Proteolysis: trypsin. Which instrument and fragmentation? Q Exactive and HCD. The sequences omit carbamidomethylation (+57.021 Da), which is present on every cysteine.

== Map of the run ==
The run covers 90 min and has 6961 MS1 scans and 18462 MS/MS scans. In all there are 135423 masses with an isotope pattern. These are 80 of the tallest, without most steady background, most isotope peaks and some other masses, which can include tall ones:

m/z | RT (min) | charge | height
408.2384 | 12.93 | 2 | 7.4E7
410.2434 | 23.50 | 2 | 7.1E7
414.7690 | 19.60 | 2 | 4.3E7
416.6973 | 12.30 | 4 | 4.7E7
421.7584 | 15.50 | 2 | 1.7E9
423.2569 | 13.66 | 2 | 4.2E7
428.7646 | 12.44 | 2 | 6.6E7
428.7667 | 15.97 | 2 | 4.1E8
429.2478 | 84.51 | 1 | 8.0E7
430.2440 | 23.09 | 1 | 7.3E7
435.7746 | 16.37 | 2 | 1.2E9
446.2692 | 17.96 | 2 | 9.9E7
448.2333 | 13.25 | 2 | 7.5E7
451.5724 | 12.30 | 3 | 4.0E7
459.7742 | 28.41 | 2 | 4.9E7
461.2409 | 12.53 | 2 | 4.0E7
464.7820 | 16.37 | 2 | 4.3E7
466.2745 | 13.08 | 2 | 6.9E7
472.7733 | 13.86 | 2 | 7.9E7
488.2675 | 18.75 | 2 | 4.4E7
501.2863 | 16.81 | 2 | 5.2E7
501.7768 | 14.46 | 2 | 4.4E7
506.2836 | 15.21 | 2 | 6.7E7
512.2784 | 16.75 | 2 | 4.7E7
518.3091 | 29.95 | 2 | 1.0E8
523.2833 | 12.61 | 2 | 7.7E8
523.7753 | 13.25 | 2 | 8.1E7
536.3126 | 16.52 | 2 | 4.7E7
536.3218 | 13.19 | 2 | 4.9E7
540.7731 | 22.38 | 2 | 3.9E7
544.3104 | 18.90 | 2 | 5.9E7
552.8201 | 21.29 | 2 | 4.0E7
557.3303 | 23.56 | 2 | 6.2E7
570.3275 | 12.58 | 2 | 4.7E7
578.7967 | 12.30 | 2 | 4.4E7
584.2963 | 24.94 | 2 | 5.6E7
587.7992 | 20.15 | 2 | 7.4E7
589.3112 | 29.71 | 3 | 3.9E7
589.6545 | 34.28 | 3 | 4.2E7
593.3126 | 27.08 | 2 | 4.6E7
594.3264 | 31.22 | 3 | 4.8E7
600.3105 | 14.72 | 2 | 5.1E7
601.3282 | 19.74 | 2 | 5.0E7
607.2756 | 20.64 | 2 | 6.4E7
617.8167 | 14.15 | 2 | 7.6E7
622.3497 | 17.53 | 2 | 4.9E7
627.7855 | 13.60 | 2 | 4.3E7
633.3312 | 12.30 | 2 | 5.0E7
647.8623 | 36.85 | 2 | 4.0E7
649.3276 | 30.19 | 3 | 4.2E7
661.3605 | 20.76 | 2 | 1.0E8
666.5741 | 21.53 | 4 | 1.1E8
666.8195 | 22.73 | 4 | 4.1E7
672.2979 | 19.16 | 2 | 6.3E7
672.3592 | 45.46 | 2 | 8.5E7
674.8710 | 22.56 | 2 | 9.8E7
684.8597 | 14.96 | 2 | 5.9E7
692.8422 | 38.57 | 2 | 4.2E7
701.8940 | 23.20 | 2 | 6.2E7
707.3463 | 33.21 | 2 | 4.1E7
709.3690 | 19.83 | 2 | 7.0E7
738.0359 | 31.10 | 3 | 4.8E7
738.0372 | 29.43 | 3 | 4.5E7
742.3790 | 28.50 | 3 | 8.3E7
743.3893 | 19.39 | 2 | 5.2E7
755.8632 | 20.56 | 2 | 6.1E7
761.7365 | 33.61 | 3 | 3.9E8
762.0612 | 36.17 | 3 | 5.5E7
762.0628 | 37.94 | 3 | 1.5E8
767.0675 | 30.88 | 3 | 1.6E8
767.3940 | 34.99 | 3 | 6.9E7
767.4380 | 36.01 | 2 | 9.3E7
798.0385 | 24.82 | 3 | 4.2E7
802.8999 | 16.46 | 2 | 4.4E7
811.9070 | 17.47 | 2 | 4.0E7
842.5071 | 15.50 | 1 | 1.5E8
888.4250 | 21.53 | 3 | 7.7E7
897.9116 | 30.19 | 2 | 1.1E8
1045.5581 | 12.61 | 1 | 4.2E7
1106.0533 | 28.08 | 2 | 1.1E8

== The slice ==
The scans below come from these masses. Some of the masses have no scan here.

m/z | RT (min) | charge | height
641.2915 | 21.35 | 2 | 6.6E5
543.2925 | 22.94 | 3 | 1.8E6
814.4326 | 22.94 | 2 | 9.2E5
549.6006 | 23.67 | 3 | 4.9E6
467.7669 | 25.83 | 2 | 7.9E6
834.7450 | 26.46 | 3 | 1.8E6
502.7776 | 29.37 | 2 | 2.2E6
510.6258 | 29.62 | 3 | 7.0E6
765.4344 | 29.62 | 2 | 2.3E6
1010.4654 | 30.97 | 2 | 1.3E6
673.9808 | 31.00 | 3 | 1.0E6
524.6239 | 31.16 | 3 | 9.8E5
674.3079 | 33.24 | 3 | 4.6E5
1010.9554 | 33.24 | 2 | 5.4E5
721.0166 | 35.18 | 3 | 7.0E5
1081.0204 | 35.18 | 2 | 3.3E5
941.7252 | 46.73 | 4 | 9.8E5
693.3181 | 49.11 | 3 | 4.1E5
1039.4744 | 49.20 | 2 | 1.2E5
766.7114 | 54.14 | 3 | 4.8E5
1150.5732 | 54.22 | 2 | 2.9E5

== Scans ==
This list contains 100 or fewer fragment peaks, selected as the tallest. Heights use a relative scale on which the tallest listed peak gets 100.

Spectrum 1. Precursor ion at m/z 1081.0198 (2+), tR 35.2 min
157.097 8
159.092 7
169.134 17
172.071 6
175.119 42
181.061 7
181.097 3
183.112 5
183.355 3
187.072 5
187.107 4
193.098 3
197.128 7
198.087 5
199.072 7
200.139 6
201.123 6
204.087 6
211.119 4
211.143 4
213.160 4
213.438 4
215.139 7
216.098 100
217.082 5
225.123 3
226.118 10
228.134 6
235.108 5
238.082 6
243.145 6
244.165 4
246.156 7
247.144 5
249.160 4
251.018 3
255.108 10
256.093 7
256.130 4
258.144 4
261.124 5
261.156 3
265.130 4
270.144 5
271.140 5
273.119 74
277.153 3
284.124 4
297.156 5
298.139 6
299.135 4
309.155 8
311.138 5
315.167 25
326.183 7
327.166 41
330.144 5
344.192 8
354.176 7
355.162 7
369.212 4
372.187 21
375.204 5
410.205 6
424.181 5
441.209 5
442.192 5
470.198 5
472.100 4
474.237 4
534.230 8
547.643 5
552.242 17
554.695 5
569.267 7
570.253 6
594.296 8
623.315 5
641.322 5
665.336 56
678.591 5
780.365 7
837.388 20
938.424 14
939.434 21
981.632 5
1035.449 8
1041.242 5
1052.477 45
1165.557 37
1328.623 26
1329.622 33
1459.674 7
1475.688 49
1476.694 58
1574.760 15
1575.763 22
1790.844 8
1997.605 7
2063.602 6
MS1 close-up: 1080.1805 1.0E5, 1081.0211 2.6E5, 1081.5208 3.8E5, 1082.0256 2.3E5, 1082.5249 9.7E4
Interpretation: TNGVSQVFYLNTGDASNFAR [99%]
Identified fragments: 157.097 int GV, 172.071 int NG, 175.119 y1, 187.072 int DA, 187.107 int VS, 198.087 b2-H2O, 199.072 b2-NH3, 200.139 int QV-CO, 216.098 b2, 228.134 int QV, 246.156 y2, 247.144 int VF, 249.160 int YL-CO, 255.108 b3-H2O, 256.093 b3-NH3, 271.140 int NGV, 273.119 b3, 277.153 int YL, 297.156 int VSQ-H2O, 311.138 int FY, 315.167 int VSQ, 344.192 a4, 354.176 b4-H2O, 355.162 b4-NH3, 372.187 b4, 375.204 int QVF, 410.205 int VFY, 441.209 b5-H2O, 442.192 b5-NH3, 569.267 b6-H2O, 570.253 b6-NH3, 594.296 y5, 665.336 y6, 780.365 y7, 837.388 y8, 938.424 y9, 1035.449 y10-NH3, 1052.477 y10, 1165.557 y11, 1328.623 y12, 1329.622 y12 13C, 1475.688 y13, 1476.694 y13 13C, 1574.760 y14, 1575.763 y14 13C

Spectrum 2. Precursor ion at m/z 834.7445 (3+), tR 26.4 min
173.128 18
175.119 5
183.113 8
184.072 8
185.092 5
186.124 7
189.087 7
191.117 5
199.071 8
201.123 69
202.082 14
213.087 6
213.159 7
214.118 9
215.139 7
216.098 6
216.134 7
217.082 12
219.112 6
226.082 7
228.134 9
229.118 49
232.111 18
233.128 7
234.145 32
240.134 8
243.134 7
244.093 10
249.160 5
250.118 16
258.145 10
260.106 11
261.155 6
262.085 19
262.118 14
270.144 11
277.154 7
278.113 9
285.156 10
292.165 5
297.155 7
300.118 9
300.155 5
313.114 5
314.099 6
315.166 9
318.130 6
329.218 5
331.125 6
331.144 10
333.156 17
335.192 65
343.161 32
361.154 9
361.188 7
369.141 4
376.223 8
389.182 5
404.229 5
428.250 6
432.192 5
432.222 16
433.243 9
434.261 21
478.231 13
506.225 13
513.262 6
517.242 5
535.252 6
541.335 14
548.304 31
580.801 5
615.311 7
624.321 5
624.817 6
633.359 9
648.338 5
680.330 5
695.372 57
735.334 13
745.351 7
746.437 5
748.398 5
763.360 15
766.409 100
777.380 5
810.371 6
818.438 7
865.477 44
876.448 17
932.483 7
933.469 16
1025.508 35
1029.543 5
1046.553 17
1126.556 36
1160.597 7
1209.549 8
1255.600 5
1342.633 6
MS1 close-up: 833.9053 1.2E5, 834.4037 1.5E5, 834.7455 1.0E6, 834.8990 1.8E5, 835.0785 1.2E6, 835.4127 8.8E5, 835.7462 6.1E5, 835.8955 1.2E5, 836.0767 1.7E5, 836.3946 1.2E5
Interpretation: VENYKELGLNSETCVAFNVTSK [99%]
Identified fragments: 184.072 int NS-H2O, 186.124 int NV-CO, 189.087 int TS, 191.117 int AF-CO, 199.071 int SE-H2O, 201.123 a2, 202.082 int NS, 214.118 int NV, 215.139 int EL-CO, 216.098 int EN-CO, 216.134 y2-H2O, 217.082 int SE, 219.112 int AF, 226.082 int EN-H2O, 228.134 int LN, 229.118 b2, 232.111 int CV-CO, 234.145 y2, 240.134 int KE-H2O, 243.134 int EL, 244.093 int EN, 250.118 int NY-CO, 258.145 int KE, 260.106 int CV, 262.085 int TC, 262.118 int FN, 278.113 int NY, 285.156 int GLN, 292.165 int YK, 300.118 int SET-H2O, 300.155 int ELG, 313.114 int NSE-H2O, 315.166 a3, 318.130 int SET, 331.125 int NSE, 331.144 int CVA, 333.156 int AFN, 335.192 y3, 343.161 b3, 361.154 int TCV, 361.188 int FNV, 428.250 int KELG, 432.192 int TCVA, 432.222 int VAFN, 433.243 y8 2+, 434.261 y4, 478.231 a4, 506.225 b4, 513.262 y9 2+, 535.252 int ENYK, 548.304 y5, 580.801 b10 2+, 615.311 b11-H2O 2+, 624.321 b11 2+, 680.330 b12-NH3 2+, 695.372 y6, 745.351 b6-H2O, 748.398 y7-H2O, 763.360 b6, 766.409 y7, 810.371 b14-H2O 2+, 865.477 y8, 876.448 b7, 933.469 b8, 1025.508 y9, 1046.553 b9, 1126.556 y10, 1160.597 b10, 1255.600 y11, 1342.633 y12

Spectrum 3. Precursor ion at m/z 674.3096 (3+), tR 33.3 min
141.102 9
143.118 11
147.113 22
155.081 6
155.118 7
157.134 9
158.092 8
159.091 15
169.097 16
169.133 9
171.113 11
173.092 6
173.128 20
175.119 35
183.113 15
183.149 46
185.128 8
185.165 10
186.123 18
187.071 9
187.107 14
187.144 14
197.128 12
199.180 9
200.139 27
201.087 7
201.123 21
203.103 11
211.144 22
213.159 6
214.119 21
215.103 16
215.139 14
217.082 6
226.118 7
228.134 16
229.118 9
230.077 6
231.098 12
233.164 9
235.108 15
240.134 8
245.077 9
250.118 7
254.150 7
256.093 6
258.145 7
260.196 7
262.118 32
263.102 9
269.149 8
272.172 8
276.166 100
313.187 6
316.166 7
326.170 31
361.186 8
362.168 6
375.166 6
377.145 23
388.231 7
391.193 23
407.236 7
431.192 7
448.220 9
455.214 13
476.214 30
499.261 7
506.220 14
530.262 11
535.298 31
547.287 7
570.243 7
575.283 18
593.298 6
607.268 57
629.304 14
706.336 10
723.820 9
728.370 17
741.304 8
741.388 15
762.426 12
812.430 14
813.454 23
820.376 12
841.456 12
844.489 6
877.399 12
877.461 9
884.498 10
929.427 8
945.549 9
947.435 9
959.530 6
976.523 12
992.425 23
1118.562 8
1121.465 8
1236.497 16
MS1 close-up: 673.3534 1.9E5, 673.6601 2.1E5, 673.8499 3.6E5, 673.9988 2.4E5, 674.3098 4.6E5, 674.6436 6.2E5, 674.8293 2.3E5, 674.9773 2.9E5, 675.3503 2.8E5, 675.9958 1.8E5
Interpretation: VDFNVPLDEN[+0.9840]GNVTDDTR [99%]
Identified fragments: 158.092 y1-NH3, 175.119 y1, 187.107 a2, 215.103 b2, 276.166 y2, 326.170 int PLD, 361.186 int FNV, 362.168 b3, 377.145 int DFN, 391.193 y3, 448.220 a4, 455.214 int PLDE, 476.214 b4, 506.220 y4, 547.287 a5, 570.243 int PLDEN[+0.9840], 575.283 b5, 607.268 y5, 706.336 y6, 723.820 y13 2+, 820.376 y7, 877.399 y8, 992.425 y9, 1121.465 y10, 1236.497 y11

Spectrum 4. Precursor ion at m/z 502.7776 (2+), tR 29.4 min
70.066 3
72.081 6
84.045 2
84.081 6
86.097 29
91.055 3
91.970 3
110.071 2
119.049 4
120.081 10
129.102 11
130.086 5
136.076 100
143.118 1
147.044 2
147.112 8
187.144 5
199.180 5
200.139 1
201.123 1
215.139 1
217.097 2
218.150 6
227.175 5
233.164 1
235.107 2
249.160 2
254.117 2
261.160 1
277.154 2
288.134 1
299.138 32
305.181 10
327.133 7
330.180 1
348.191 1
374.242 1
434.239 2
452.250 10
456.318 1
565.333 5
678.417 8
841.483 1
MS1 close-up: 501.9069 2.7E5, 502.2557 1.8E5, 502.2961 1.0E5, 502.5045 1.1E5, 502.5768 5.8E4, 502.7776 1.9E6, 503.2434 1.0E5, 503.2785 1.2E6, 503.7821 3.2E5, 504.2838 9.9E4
Interpretation: YYLIFSAK [99%]
Identified fragments: 84.081 imm. K-NH3, 86.097 imm. L/I, 120.081 imm. F, 129.102 y1-H2O, 130.086 y1-NH3, 136.076 imm. Y, 147.112 y1, 199.180 int LI-CO, 200.139 y2-H2O, 201.123 y2-NH3, 217.097 int FS-H2O, 218.150 y2, 227.175 int LI, 233.164 int IF-CO, 235.107 int FS, 249.160 int YL-CO, 261.160 int IF, 277.154 int YL, 299.138 a2, 305.181 y3, 327.133 b2, 330.180 int IFS-H2O, 348.191 int IFS, 374.242 int LIF, 434.239 y4-H2O, 452.250 y4, 565.333 y5, 678.417 y6, 841.483 y7

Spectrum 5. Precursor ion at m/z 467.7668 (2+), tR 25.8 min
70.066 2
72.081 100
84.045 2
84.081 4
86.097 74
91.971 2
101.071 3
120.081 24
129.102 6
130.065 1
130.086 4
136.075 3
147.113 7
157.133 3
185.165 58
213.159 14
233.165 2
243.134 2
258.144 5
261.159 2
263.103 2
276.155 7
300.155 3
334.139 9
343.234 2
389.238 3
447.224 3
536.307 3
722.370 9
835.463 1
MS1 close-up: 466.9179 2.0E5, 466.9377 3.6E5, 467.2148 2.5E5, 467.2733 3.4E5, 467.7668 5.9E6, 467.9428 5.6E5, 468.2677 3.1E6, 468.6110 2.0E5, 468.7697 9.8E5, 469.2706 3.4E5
Interpretation: VLADFLEK [99%]
Identified fragments: 72.081 imm. V, 84.045 imm. E-H2O, 84.081 imm. K-NH3, 86.097 imm. L/I, 120.081 imm. F, 129.102 y1-H2O, 130.086 y1-NH3, 147.113 y1, 185.165 a2, 213.159 b2, 233.165 int FL-CO, 243.134 int LE, 258.144 y2-H2O, 261.159 int FL, 263.103 int DF, 276.155 y2, 300.155 int LAD, 334.139 int ADF, 389.238 y3, 447.224 int LADF, 536.307 y4, 722.370 y6

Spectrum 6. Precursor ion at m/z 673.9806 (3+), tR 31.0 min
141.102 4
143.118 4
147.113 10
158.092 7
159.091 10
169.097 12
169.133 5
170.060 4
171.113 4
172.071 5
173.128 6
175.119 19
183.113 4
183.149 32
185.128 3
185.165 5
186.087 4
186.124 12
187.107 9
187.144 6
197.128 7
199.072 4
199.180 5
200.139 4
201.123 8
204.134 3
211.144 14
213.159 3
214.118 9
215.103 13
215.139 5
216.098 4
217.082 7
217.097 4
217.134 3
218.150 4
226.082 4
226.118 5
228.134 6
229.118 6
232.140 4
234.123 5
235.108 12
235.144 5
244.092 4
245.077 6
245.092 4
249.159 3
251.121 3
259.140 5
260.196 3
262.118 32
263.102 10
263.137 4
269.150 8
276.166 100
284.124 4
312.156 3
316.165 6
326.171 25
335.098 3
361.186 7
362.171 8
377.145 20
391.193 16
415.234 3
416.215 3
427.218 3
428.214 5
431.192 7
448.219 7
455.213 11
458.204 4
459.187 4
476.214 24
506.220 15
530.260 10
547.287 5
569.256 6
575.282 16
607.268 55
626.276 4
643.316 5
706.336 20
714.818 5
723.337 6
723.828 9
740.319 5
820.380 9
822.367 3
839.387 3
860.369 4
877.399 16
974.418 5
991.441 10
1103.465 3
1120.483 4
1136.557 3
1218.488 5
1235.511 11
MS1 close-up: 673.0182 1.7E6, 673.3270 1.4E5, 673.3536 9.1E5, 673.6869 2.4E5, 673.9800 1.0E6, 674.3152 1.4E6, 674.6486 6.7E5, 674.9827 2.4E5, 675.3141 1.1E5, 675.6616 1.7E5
Relative to scan 3, this peptide measures about 0.99 Da lighter. Shared peaks include that scan's y1, y2, y3, y4, y5, y6, y7 and y8. Shifted by that mass: that scan's y9 to 991.441, y10 to 1120.483, y11 to 1235.511.
Interpretation: VDFNVPLDENGNVTDDTR [99%]
Identified fragments: 158.092 y1-NH3, 169.133 int VP-CO, 172.071 int NG, 173.128 int VT-CO, 175.119 y1, 183.113 int VT-H2O, 183.149 int PL-CO, 186.124 int NV-CO, 187.107 a2, 197.128 int VP, 199.072 int TD-H2O, 201.123 int VT, 211.144 int PL, 214.118 int NV, 215.103 b2, 216.098 int EN-CO, 217.082 int TD, 226.082 int EN-H2O, 229.118 int LD, 234.123 int FN-CO, 235.108 int DF-CO, 244.092 int EN, 245.077 int DE, 259.140 y2-NH3, 262.118 int FN, 263.102 int DF, 276.166 y2, 326.171 int PLD, 361.186 int FNV, 362.171 b3, 377.145 int DFN, 391.193 y3, 448.219 a4, 455.213 int PLDE, 458.204 b4-H2O, 459.187 b4-NH3, 476.214 b4, 506.220 y4, 547.287 a5, 569.256 int PLDEN, 575.282 b5, 607.268 y5, 626.276 int PLDENG, 706.336 y6, 714.818 y13-NH3 2+, 820.380 y7, 860.369 y8-NH3, 877.399 y8, 974.418 y9-NH3, 991.441 y9, 1103.465 y10-NH3, 1120.483 y10, 1218.488 y11-NH3, 1235.511 y11

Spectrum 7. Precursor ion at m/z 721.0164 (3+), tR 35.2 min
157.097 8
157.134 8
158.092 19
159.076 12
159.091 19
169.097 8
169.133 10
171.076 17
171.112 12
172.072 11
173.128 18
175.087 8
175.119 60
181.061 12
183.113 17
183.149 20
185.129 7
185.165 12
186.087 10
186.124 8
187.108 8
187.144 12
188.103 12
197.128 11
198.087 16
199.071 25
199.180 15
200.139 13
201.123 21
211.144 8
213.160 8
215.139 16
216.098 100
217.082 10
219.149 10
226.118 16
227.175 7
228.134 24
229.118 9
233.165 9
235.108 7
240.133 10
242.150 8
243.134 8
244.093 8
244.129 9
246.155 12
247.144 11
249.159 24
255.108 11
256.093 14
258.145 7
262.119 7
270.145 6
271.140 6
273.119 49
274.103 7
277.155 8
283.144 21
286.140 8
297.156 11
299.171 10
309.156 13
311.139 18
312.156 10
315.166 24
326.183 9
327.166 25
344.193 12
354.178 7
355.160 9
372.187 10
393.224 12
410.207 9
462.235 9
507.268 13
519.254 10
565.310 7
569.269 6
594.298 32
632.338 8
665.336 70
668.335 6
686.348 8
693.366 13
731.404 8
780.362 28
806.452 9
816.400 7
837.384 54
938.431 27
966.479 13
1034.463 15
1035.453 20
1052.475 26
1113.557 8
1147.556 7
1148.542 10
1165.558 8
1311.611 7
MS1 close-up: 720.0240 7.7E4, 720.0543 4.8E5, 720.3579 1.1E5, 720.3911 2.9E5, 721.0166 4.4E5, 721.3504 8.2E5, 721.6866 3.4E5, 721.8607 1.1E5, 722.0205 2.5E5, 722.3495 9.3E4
The same neutral mass as scan 1, in a different charge state and at about the same time. The peaks in common include scan 1's y2, y5, y6, y7, y8, y9, y10 and y11.
Interpretation: TNGVSQVFYLNTGDASNFAR [99%]
Identified fragments: 157.097 int GV, 158.092 y1-NH3, 159.076 int TG, 169.097 int VS-H2O, 172.072 int NG, 175.119 y1, 187.108 int VS, 188.103 a2, 198.087 b2-H2O, 199.071 b2-NH3, 200.139 int QV-CO, 216.098 b2, 219.149 int VF-CO, 226.118 int GVS-H2O, 228.134 int QV, 244.093 int GDA, 244.129 int GVS, 246.155 y2, 247.144 int VF, 249.159 int YL-CO, 255.108 b3-H2O, 256.093 b3-NH3, 262.119 int NF, 271.140 int NGV, 273.119 b3, 274.103 int TGD, 277.155 int YL, 283.144 int FY-CO, 297.156 int VSQ-H2O, 311.139 int FY, 315.166 int VSQ, 344.193 a4, 354.178 b4-H2O, 355.160 b4-NH3, 372.187 b4, 393.224 y3, 410.207 int VFY, 462.235 int SQVF, 507.268 y4, 569.269 b6-H2O, 594.298 y5, 665.336 y6, 668.335 b7-H2O, 686.348 b7, 780.362 y7, 837.384 y8, 938.431 y9, 1034.463 y10-H2O, 1035.453 y10-NH3, 1052.475 y10, 1147.556 y11-H2O, 1148.542 y11-NH3, 1165.558 y11

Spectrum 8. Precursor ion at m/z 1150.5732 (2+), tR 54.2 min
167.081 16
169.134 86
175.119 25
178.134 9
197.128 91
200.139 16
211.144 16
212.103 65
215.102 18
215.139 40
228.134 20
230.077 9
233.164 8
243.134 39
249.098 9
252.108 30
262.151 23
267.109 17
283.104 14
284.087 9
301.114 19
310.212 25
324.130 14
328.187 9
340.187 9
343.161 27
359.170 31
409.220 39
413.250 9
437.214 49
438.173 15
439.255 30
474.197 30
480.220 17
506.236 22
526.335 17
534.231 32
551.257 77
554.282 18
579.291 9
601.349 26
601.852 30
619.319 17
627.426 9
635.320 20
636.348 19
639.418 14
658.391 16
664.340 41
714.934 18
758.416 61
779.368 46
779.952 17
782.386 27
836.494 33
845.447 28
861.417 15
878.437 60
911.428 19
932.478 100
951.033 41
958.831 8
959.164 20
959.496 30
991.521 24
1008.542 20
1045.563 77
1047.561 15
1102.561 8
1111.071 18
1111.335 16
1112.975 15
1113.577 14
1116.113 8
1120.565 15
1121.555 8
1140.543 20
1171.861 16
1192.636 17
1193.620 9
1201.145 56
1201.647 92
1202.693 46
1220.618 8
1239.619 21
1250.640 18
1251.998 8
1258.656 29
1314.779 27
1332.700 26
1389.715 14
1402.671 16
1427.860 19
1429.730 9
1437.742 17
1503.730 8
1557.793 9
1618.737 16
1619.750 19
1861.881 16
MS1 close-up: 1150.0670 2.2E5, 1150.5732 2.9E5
Interpretation: EIPVIEDTYVDIEFGTGCLK isolated at M+2 [65%] or anything else [35%]
Identified fragments: 215.139 a2, 243.134 b2, 340.187 b3, 439.255 b4, 635.320 y6, 782.386 y7, 911.428 y8

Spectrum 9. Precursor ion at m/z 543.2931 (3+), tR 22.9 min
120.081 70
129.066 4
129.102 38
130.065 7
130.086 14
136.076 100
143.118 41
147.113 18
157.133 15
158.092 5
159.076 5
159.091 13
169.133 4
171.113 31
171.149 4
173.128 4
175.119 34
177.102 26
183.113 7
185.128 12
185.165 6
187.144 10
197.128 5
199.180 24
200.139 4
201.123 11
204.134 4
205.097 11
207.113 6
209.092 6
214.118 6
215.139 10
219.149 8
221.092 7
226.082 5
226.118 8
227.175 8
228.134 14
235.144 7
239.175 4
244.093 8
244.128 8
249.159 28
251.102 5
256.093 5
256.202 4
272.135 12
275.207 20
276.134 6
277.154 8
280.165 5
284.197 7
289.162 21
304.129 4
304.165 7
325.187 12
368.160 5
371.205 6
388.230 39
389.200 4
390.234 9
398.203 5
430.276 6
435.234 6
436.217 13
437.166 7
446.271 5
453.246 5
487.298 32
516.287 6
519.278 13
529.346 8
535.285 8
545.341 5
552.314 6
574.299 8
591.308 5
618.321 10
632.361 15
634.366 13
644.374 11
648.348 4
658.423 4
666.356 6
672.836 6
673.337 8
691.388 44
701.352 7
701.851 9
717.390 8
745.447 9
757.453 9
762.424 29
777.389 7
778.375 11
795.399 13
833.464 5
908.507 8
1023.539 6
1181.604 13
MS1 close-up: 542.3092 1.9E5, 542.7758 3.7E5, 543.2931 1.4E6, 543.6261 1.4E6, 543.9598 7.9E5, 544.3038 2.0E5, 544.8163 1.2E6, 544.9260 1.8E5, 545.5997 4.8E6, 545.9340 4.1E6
Interpretation: QPVQVNEAAGFVVNR [99%]
Identified fragments: 120.081 imm. F, 158.092 y1-NH3, 175.119 y1, 209.092 b2-NH3, 226.118 b2, 272.135 y2-NH3, 276.134 int AGF, 289.162 y2, 304.165 int GFV, 325.187 b3, 371.205 y3-NH3, 388.230 y3, 435.234 b4-H2O, 436.217 b4-NH3, 453.246 b4, 487.298 y4, 535.285 b5-NH3, 552.314 b5, 634.366 y5, 648.348 b6-H2O, 666.356 b6, 691.388 y6, 762.424 y7, 777.389 b7-H2O, 778.375 b7-NH3, 795.399 b7, 833.464 y8

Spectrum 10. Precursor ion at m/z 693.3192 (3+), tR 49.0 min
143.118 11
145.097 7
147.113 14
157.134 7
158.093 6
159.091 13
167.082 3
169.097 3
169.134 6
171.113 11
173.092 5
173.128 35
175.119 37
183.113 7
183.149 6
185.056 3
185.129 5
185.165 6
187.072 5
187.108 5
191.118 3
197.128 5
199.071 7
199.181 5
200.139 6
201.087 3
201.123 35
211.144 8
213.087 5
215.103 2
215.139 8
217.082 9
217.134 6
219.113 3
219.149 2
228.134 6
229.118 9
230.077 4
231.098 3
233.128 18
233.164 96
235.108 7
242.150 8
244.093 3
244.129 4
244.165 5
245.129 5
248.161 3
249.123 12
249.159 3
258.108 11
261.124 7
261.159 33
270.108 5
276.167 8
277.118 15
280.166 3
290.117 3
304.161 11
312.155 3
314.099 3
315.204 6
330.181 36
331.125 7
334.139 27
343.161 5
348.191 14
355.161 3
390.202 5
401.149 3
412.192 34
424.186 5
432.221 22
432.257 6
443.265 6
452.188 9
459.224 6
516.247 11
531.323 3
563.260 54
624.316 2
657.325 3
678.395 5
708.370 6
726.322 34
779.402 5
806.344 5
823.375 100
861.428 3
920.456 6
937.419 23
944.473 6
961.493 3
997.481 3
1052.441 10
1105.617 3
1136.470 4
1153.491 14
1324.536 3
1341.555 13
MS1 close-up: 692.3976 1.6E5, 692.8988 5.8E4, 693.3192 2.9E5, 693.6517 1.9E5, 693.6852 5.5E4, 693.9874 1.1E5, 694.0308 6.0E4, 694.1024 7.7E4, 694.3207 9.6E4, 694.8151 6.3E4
Interpretation: FIAIFEGM[+15.9949]TDNPYMQER [99%]
Identified fragments: 157.134 int IA-CO, 158.093 y1-NH3, 175.119 y1, 185.129 int IA, 187.072 int EG, 199.071 int TD-H2O, 217.082 int TD, 230.077 int DN, 233.128 int PY-CO, 233.164 a2, 249.123 int FE-CO, 258.108 int QE, 261.124 int PY, 261.159 b2, 277.118 int FE, 304.161 y2, 331.125 int TDN, 334.139 int FEG, 390.202 int IFE, 412.192 y6 2+, 432.221 y3, 563.260 y4, 726.322 y5, 806.344 y6-NH3, 823.375 y6, 937.419 y7, 1052.441 y8, 1136.470 y9-NH3, 1153.491 y9

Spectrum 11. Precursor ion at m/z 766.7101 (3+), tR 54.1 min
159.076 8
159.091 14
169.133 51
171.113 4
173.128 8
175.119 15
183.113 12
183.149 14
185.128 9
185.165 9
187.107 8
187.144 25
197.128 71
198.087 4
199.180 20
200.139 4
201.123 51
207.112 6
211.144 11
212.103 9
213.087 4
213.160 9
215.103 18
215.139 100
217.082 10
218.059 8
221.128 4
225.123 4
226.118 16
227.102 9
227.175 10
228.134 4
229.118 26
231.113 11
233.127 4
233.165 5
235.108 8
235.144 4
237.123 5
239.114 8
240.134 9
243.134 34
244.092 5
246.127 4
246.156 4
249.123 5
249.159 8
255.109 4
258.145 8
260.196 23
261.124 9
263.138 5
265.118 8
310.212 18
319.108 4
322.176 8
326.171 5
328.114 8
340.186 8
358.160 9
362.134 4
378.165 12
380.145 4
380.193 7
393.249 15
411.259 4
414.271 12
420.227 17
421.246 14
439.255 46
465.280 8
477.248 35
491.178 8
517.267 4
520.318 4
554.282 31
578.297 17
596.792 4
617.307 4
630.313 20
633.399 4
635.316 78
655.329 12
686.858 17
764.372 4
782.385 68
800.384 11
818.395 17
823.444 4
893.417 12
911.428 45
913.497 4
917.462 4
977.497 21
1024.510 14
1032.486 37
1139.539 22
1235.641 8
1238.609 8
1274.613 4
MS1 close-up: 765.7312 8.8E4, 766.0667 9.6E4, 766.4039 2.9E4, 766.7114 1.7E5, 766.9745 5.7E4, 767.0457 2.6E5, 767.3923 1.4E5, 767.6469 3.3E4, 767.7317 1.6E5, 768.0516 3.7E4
Interpretation: EIPVIEDTYVDIEFGTGCLK [99%]
Identified fragments: 215.139 a2, 225.123 b2-H2O, 243.134 b2, 260.196 y2, 310.212 int IPV, 319.108 int TGC, 322.176 b3-H2O, 340.186 b3, 358.160 int IED, 362.134 int DTY-H2O, 378.165 int YVD, 380.145 int DTY, 411.259 a4, 420.227 y3, 421.246 b4-H2O, 439.255 b4, 477.248 y4, 554.282 int PVIED, 578.297 y5, 617.307 y6-H2O, 635.316 y6, 655.329 int PVIEDT, 764.372 y7-H2O, 782.385 y7, 893.417 y8-H2O, 911.428 y8, 1024.510 y9, 1139.539 y10, 1238.609 y11, 1274.613 b11

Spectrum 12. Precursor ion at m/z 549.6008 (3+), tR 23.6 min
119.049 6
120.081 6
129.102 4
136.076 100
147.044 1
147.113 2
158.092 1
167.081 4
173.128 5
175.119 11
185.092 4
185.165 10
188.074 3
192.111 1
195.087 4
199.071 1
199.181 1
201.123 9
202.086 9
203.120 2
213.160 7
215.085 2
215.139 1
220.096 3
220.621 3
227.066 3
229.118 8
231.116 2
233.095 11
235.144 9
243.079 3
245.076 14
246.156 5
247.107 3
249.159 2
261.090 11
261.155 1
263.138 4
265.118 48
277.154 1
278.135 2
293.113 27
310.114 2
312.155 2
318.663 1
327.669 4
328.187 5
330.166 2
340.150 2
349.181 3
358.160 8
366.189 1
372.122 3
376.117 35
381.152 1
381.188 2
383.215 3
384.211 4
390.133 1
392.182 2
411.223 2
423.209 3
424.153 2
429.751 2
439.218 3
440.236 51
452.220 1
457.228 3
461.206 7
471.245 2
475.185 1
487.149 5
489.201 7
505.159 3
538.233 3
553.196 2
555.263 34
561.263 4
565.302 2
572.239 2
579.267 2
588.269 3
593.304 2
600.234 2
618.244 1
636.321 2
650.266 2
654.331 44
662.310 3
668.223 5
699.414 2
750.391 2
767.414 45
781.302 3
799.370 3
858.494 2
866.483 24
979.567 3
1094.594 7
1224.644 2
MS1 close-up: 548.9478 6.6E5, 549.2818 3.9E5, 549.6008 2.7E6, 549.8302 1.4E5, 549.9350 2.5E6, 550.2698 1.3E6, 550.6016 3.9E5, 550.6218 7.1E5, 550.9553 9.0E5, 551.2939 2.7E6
Interpretation: YEMEDIVIVDGHAR [50%] or YEMEDLVIVDGHAR [50%]
Identified fragments (first sequence): 136.076 imm. Y, 158.092 y1-NH3, 175.119 y1, 185.165 int IV-CO, 192.111 y3 2+, 195.087 int GH, 201.123 int DI-CO, 213.160 int IV, 220.621 y4 2+, 227.066 int ED-H2O, 229.118 int DI, 233.095 int EM-CO, 243.079 int EM-H2O, 245.076 int ED, 246.156 y2, 261.090 int EM, 265.118 a2, 278.135 y5 2+, 293.113 b2, 310.114 int DGH, 318.663 y6-H2O 2+, 327.669 y6 2+, 328.187 int DIV, 340.150 int EDI-H2O, 358.160 int EDI, 366.189 y3-NH3, 372.122 int EME-H2O, 376.117 int MED, 381.152 int DGHA, 383.215 y3, 384.211 y7 2+, 390.133 int EME, 423.209 y4-NH3, 424.153 b3, 440.236 y4, 457.228 int EDIV, 489.201 int MEDI, 505.159 int EMED, 538.233 y5-NH3, 553.196 b4, 555.263 y5, 636.321 y6-H2O, 654.331 y6, 668.223 b5, 750.391 y7-NH3, 767.414 y7, 781.302 b6, 866.483 y8, 979.567 y9, 1094.594 y10
Looks chimeric with: VYLIDEIHTPDSSR (3+), giving 263.138 b2, 349.181 y3, 561.263 y5, 662.310 y6, 799.370 y7

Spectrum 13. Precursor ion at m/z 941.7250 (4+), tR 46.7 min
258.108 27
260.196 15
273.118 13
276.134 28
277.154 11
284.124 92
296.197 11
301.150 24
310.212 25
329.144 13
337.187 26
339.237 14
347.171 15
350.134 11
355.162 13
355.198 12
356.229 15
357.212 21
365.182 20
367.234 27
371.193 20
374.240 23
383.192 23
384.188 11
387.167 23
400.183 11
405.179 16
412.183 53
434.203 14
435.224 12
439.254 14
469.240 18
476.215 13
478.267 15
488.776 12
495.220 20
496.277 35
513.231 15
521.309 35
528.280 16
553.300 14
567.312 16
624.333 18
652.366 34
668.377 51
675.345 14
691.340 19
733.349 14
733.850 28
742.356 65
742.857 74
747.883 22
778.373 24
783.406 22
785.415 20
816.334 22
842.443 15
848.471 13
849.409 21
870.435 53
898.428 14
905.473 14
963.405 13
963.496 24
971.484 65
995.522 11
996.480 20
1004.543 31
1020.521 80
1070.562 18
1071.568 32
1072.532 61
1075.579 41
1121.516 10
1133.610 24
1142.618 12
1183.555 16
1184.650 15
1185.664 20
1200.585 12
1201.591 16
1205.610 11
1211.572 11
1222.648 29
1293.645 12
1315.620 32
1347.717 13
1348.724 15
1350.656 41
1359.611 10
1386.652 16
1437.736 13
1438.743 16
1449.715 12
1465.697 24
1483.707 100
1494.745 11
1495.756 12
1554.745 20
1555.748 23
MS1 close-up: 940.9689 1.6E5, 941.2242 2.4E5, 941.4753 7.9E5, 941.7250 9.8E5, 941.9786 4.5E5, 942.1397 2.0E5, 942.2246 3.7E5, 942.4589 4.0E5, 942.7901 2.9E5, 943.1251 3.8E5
Interpretation: ILSAYKDNVAFSQGPVIEQFAPADQTTSDFFQVK isolated at M+2 [95%]
Identified fragments: 273.118 int SQG, 284.124 int PAD, 296.197 b3-H2O, 310.212 int PVI, 329.144 int DNV, 347.171 int QFA, 350.134 int SDF, 355.162 int APAD, 356.229 y3-H2O, 357.212 y3-NH3, 367.234 b4-H2O, 371.193 int IEQ, 374.240 y3, 387.167 int EQF-H2O, 400.183 int DNVA, 405.179 int EQF, 412.183 int PADQ, 434.203 int AFSQ, 435.224 int LSAY, 439.254 int PVIE, 476.215 int EQFA, 513.231 int PADQT, 521.309 y4, 567.312 int PVIEQ, 668.377 y5, 733.349 y13-H2O 2+, 733.850 y13-NH3 2+, 742.356 y13 2+, 742.857 y13 2+ 13C, 747.883 b14 2+, 783.406 y6, 870.435 y7, 905.473 b8, 971.484 y8, 1004.543 b9, 1072.532 y9, 1075.579 b10, 1183.555 y10-NH3, 1200.585 y10, 1201.591 y10 13C, 1205.610 b11-NH3, 1222.648 b11, 1315.620 y11, 1386.652 y12, 1437.736 b13, 1438.743 b13 13C, 1465.697 y13-H2O, 1483.707 y13, 1554.745 y14, 1555.748 y14 13C

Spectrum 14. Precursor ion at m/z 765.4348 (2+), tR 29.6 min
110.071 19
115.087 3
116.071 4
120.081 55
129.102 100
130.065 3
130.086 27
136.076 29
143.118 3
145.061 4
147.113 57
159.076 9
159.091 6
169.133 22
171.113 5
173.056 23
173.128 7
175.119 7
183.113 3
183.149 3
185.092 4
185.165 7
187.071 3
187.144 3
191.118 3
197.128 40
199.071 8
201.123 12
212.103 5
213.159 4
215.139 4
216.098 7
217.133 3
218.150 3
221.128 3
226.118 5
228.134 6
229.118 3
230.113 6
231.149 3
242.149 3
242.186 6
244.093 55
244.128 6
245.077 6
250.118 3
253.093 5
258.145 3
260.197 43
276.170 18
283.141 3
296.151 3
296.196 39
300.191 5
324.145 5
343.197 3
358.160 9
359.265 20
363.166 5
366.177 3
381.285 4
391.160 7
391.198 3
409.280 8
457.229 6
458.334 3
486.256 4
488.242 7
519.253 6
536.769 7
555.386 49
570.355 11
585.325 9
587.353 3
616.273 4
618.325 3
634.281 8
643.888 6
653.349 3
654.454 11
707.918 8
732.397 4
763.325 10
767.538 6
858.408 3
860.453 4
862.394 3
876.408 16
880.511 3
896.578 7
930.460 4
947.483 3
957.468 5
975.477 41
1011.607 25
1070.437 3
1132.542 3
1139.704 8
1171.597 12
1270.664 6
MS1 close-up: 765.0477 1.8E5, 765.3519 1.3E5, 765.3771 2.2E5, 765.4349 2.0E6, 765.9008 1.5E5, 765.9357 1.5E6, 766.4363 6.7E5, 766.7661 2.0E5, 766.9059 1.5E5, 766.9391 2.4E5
Interpretation: DGAFKDEIVPVVIK [99%]
Identified fragments: 120.081 imm. F, 129.102 y1-H2O, 130.086 y1-NH3, 145.061 a2, 147.113 y1, 169.133 int VP-CO, 173.056 b2, 185.165 int IV-CO, 197.128 int VP, 213.159 int IV, 216.098 a3, 242.186 y2-H2O, 244.093 b3, 244.128 int KD, 245.077 int DE, 260.197 y2, 276.170 int FK, 296.196 int VPV, 358.160 int DEI, 359.265 y3, 363.166 a4, 391.160 b4, 391.198 int FKD, 409.280 int IVPV, 457.229 int DEIV, 458.334 y4, 486.256 int KDEI, 488.242 b9 2+, 519.253 b5, 536.769 b10 2+, 555.386 y5, 570.355 y10 2+, 616.273 b6-H2O, 634.281 b6, 643.888 y11 2+, 654.454 y6, 707.918 y13 2+, 763.325 b7, 767.538 y7, 876.408 b8, 896.578 y8, 947.483 a9, 957.468 b9-H2O, 975.477 b9, 1011.607 y9, 1139.704 y10, 1171.597 b11, 1270.664 b12

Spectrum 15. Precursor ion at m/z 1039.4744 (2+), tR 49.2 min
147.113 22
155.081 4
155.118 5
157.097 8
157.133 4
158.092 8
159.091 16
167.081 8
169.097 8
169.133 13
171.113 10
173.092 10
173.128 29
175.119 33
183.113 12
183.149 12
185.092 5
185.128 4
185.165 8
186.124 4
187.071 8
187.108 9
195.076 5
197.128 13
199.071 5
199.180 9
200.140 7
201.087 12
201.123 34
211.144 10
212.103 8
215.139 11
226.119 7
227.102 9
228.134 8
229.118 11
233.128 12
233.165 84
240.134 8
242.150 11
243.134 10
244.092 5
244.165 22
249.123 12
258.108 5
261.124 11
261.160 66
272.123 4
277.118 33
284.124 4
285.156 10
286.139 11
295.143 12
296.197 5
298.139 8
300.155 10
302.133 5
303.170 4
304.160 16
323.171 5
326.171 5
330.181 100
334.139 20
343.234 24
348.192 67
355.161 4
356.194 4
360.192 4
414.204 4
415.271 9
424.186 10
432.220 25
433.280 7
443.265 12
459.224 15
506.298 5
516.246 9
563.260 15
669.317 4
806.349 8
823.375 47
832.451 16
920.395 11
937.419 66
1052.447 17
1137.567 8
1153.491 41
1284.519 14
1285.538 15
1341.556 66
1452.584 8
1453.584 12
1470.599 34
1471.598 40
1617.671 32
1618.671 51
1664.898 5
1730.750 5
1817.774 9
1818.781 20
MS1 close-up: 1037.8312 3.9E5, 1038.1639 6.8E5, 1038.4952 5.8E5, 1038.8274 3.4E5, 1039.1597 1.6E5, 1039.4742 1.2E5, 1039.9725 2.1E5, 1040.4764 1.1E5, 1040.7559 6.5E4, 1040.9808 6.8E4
Same neutral mass as scan 10, in a different charge state and at about the same time. Recurring here: scan 10's y1, y2, y3, y4, y6, y7, y8 and y9.
Interpretation: FIAIFEGM[+15.9949]TDNPYMQER [99%]
Identified fragments: 158.092 y1-NH3, 175.119 y1, 233.165 a2, 261.160 b2, 304.160 y2, 334.139 int FEG, 432.220 y3, 563.260 y4, 806.349 y6-NH3, 823.375 y6, 920.395 y7-NH3, 937.419 y7, 1052.447 y8, 1153.491 y9, 1817.774 y15

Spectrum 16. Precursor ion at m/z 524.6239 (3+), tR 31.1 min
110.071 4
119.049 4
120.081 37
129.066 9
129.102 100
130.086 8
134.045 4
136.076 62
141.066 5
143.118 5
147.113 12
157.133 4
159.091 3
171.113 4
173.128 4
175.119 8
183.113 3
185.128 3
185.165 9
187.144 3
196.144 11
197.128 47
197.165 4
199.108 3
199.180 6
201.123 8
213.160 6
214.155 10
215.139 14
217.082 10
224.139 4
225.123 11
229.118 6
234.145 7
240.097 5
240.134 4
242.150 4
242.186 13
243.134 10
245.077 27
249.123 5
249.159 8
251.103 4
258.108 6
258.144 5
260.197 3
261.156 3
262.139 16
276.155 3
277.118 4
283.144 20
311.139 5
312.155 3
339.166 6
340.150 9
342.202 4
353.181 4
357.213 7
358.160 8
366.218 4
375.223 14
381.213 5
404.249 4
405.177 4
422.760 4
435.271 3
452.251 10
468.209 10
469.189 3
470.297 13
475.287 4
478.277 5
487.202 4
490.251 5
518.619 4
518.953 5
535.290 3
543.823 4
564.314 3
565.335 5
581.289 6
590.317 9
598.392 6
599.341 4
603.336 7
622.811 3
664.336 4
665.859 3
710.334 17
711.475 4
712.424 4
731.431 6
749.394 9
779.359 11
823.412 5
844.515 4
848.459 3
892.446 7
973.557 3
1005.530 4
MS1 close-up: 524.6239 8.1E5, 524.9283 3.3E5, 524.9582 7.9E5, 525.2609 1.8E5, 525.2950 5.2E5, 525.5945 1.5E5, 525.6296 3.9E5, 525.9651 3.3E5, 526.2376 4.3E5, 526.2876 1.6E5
Interpretation: QLDELEIKLDLKD [99%]
Identified fragments: 134.045 y1, 214.155 a2, 224.139 b2-H2O, 225.123 b2-NH3, 242.150 b2, 262.139 y2, 339.166 b3-H2O, 340.150 b3-NH3, 342.202 int LDL, 357.213 y3-H2O, 358.160 int LDE, 366.218 y6 2+, 375.223 y3, 422.760 y7 2+, 468.209 b4-H2O, 469.189 b4-NH3, 470.297 int IKLD, 478.277 y8-H2O 2+, 487.202 int DELE, 490.251 y4, 518.619 parent-H2O 3+, 518.953 parent-H2O 3+ 13C, 543.823 y9 2+, 581.289 b5-H2O, 590.317 b10-H2O 2+, 599.341 y10-H2O 2+, 603.336 y5, 665.859 y11 2+, 710.334 b6-H2O, 731.431 y6, 823.412 b7-H2O, 844.515 y7, 973.557 y8
Looks chimeric with: VAIVGASGAVGQEFLR (3+), giving 171.113 b2, 175.119 y1, 435.271 y3, 564.314 y4, 749.394 y6, 848.459 y7

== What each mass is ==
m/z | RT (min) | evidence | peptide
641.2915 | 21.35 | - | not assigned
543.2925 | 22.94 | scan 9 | QPVQVNEAAGFVVNR
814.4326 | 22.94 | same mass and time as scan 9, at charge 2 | QPVQVNEAAGFVVNR
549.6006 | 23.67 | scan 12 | YEMEDIVIVDGHAR (I or L uncertain)
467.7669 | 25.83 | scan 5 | VLADFLEK
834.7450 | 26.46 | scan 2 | VENYKELGLNSETCVAFNVTSK
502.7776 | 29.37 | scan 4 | YYLIFSAK
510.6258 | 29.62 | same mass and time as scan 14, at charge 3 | DGAFKDEIVPVVIK
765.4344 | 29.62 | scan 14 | DGAFKDEIVPVVIK
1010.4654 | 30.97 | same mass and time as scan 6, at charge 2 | VDFNVPLDENGNVTDDTR
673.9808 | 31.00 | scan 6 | VDFNVPLDENGNVTDDTR
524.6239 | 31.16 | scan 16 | QLDELEIKLDLKD
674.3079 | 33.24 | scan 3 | VDFNVPLDEN[+0.9840]GNVTDDTR
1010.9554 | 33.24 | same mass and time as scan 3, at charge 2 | VDFNVPLDEN[+0.9840]GNVTDDTR
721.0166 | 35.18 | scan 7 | TNGVSQVFYLNTGDASNFAR
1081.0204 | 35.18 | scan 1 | TNGVSQVFYLNTGDASNFAR
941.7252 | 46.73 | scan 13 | ILSAYKDNVAFSQGPVIEQFAPADQTTSDFFQVK isolated at M+2
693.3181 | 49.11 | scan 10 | FIAIFEGM[+15.9949]TDNPYMQER
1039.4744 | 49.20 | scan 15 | FIAIFEGM[+15.9949]TDNPYMQER
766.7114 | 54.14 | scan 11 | EIPVIEDTYVDIEFGTGCLK
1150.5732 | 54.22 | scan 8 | EIPVIEDTYVDIEFGTGCLK isolated at M+2 (uncertain)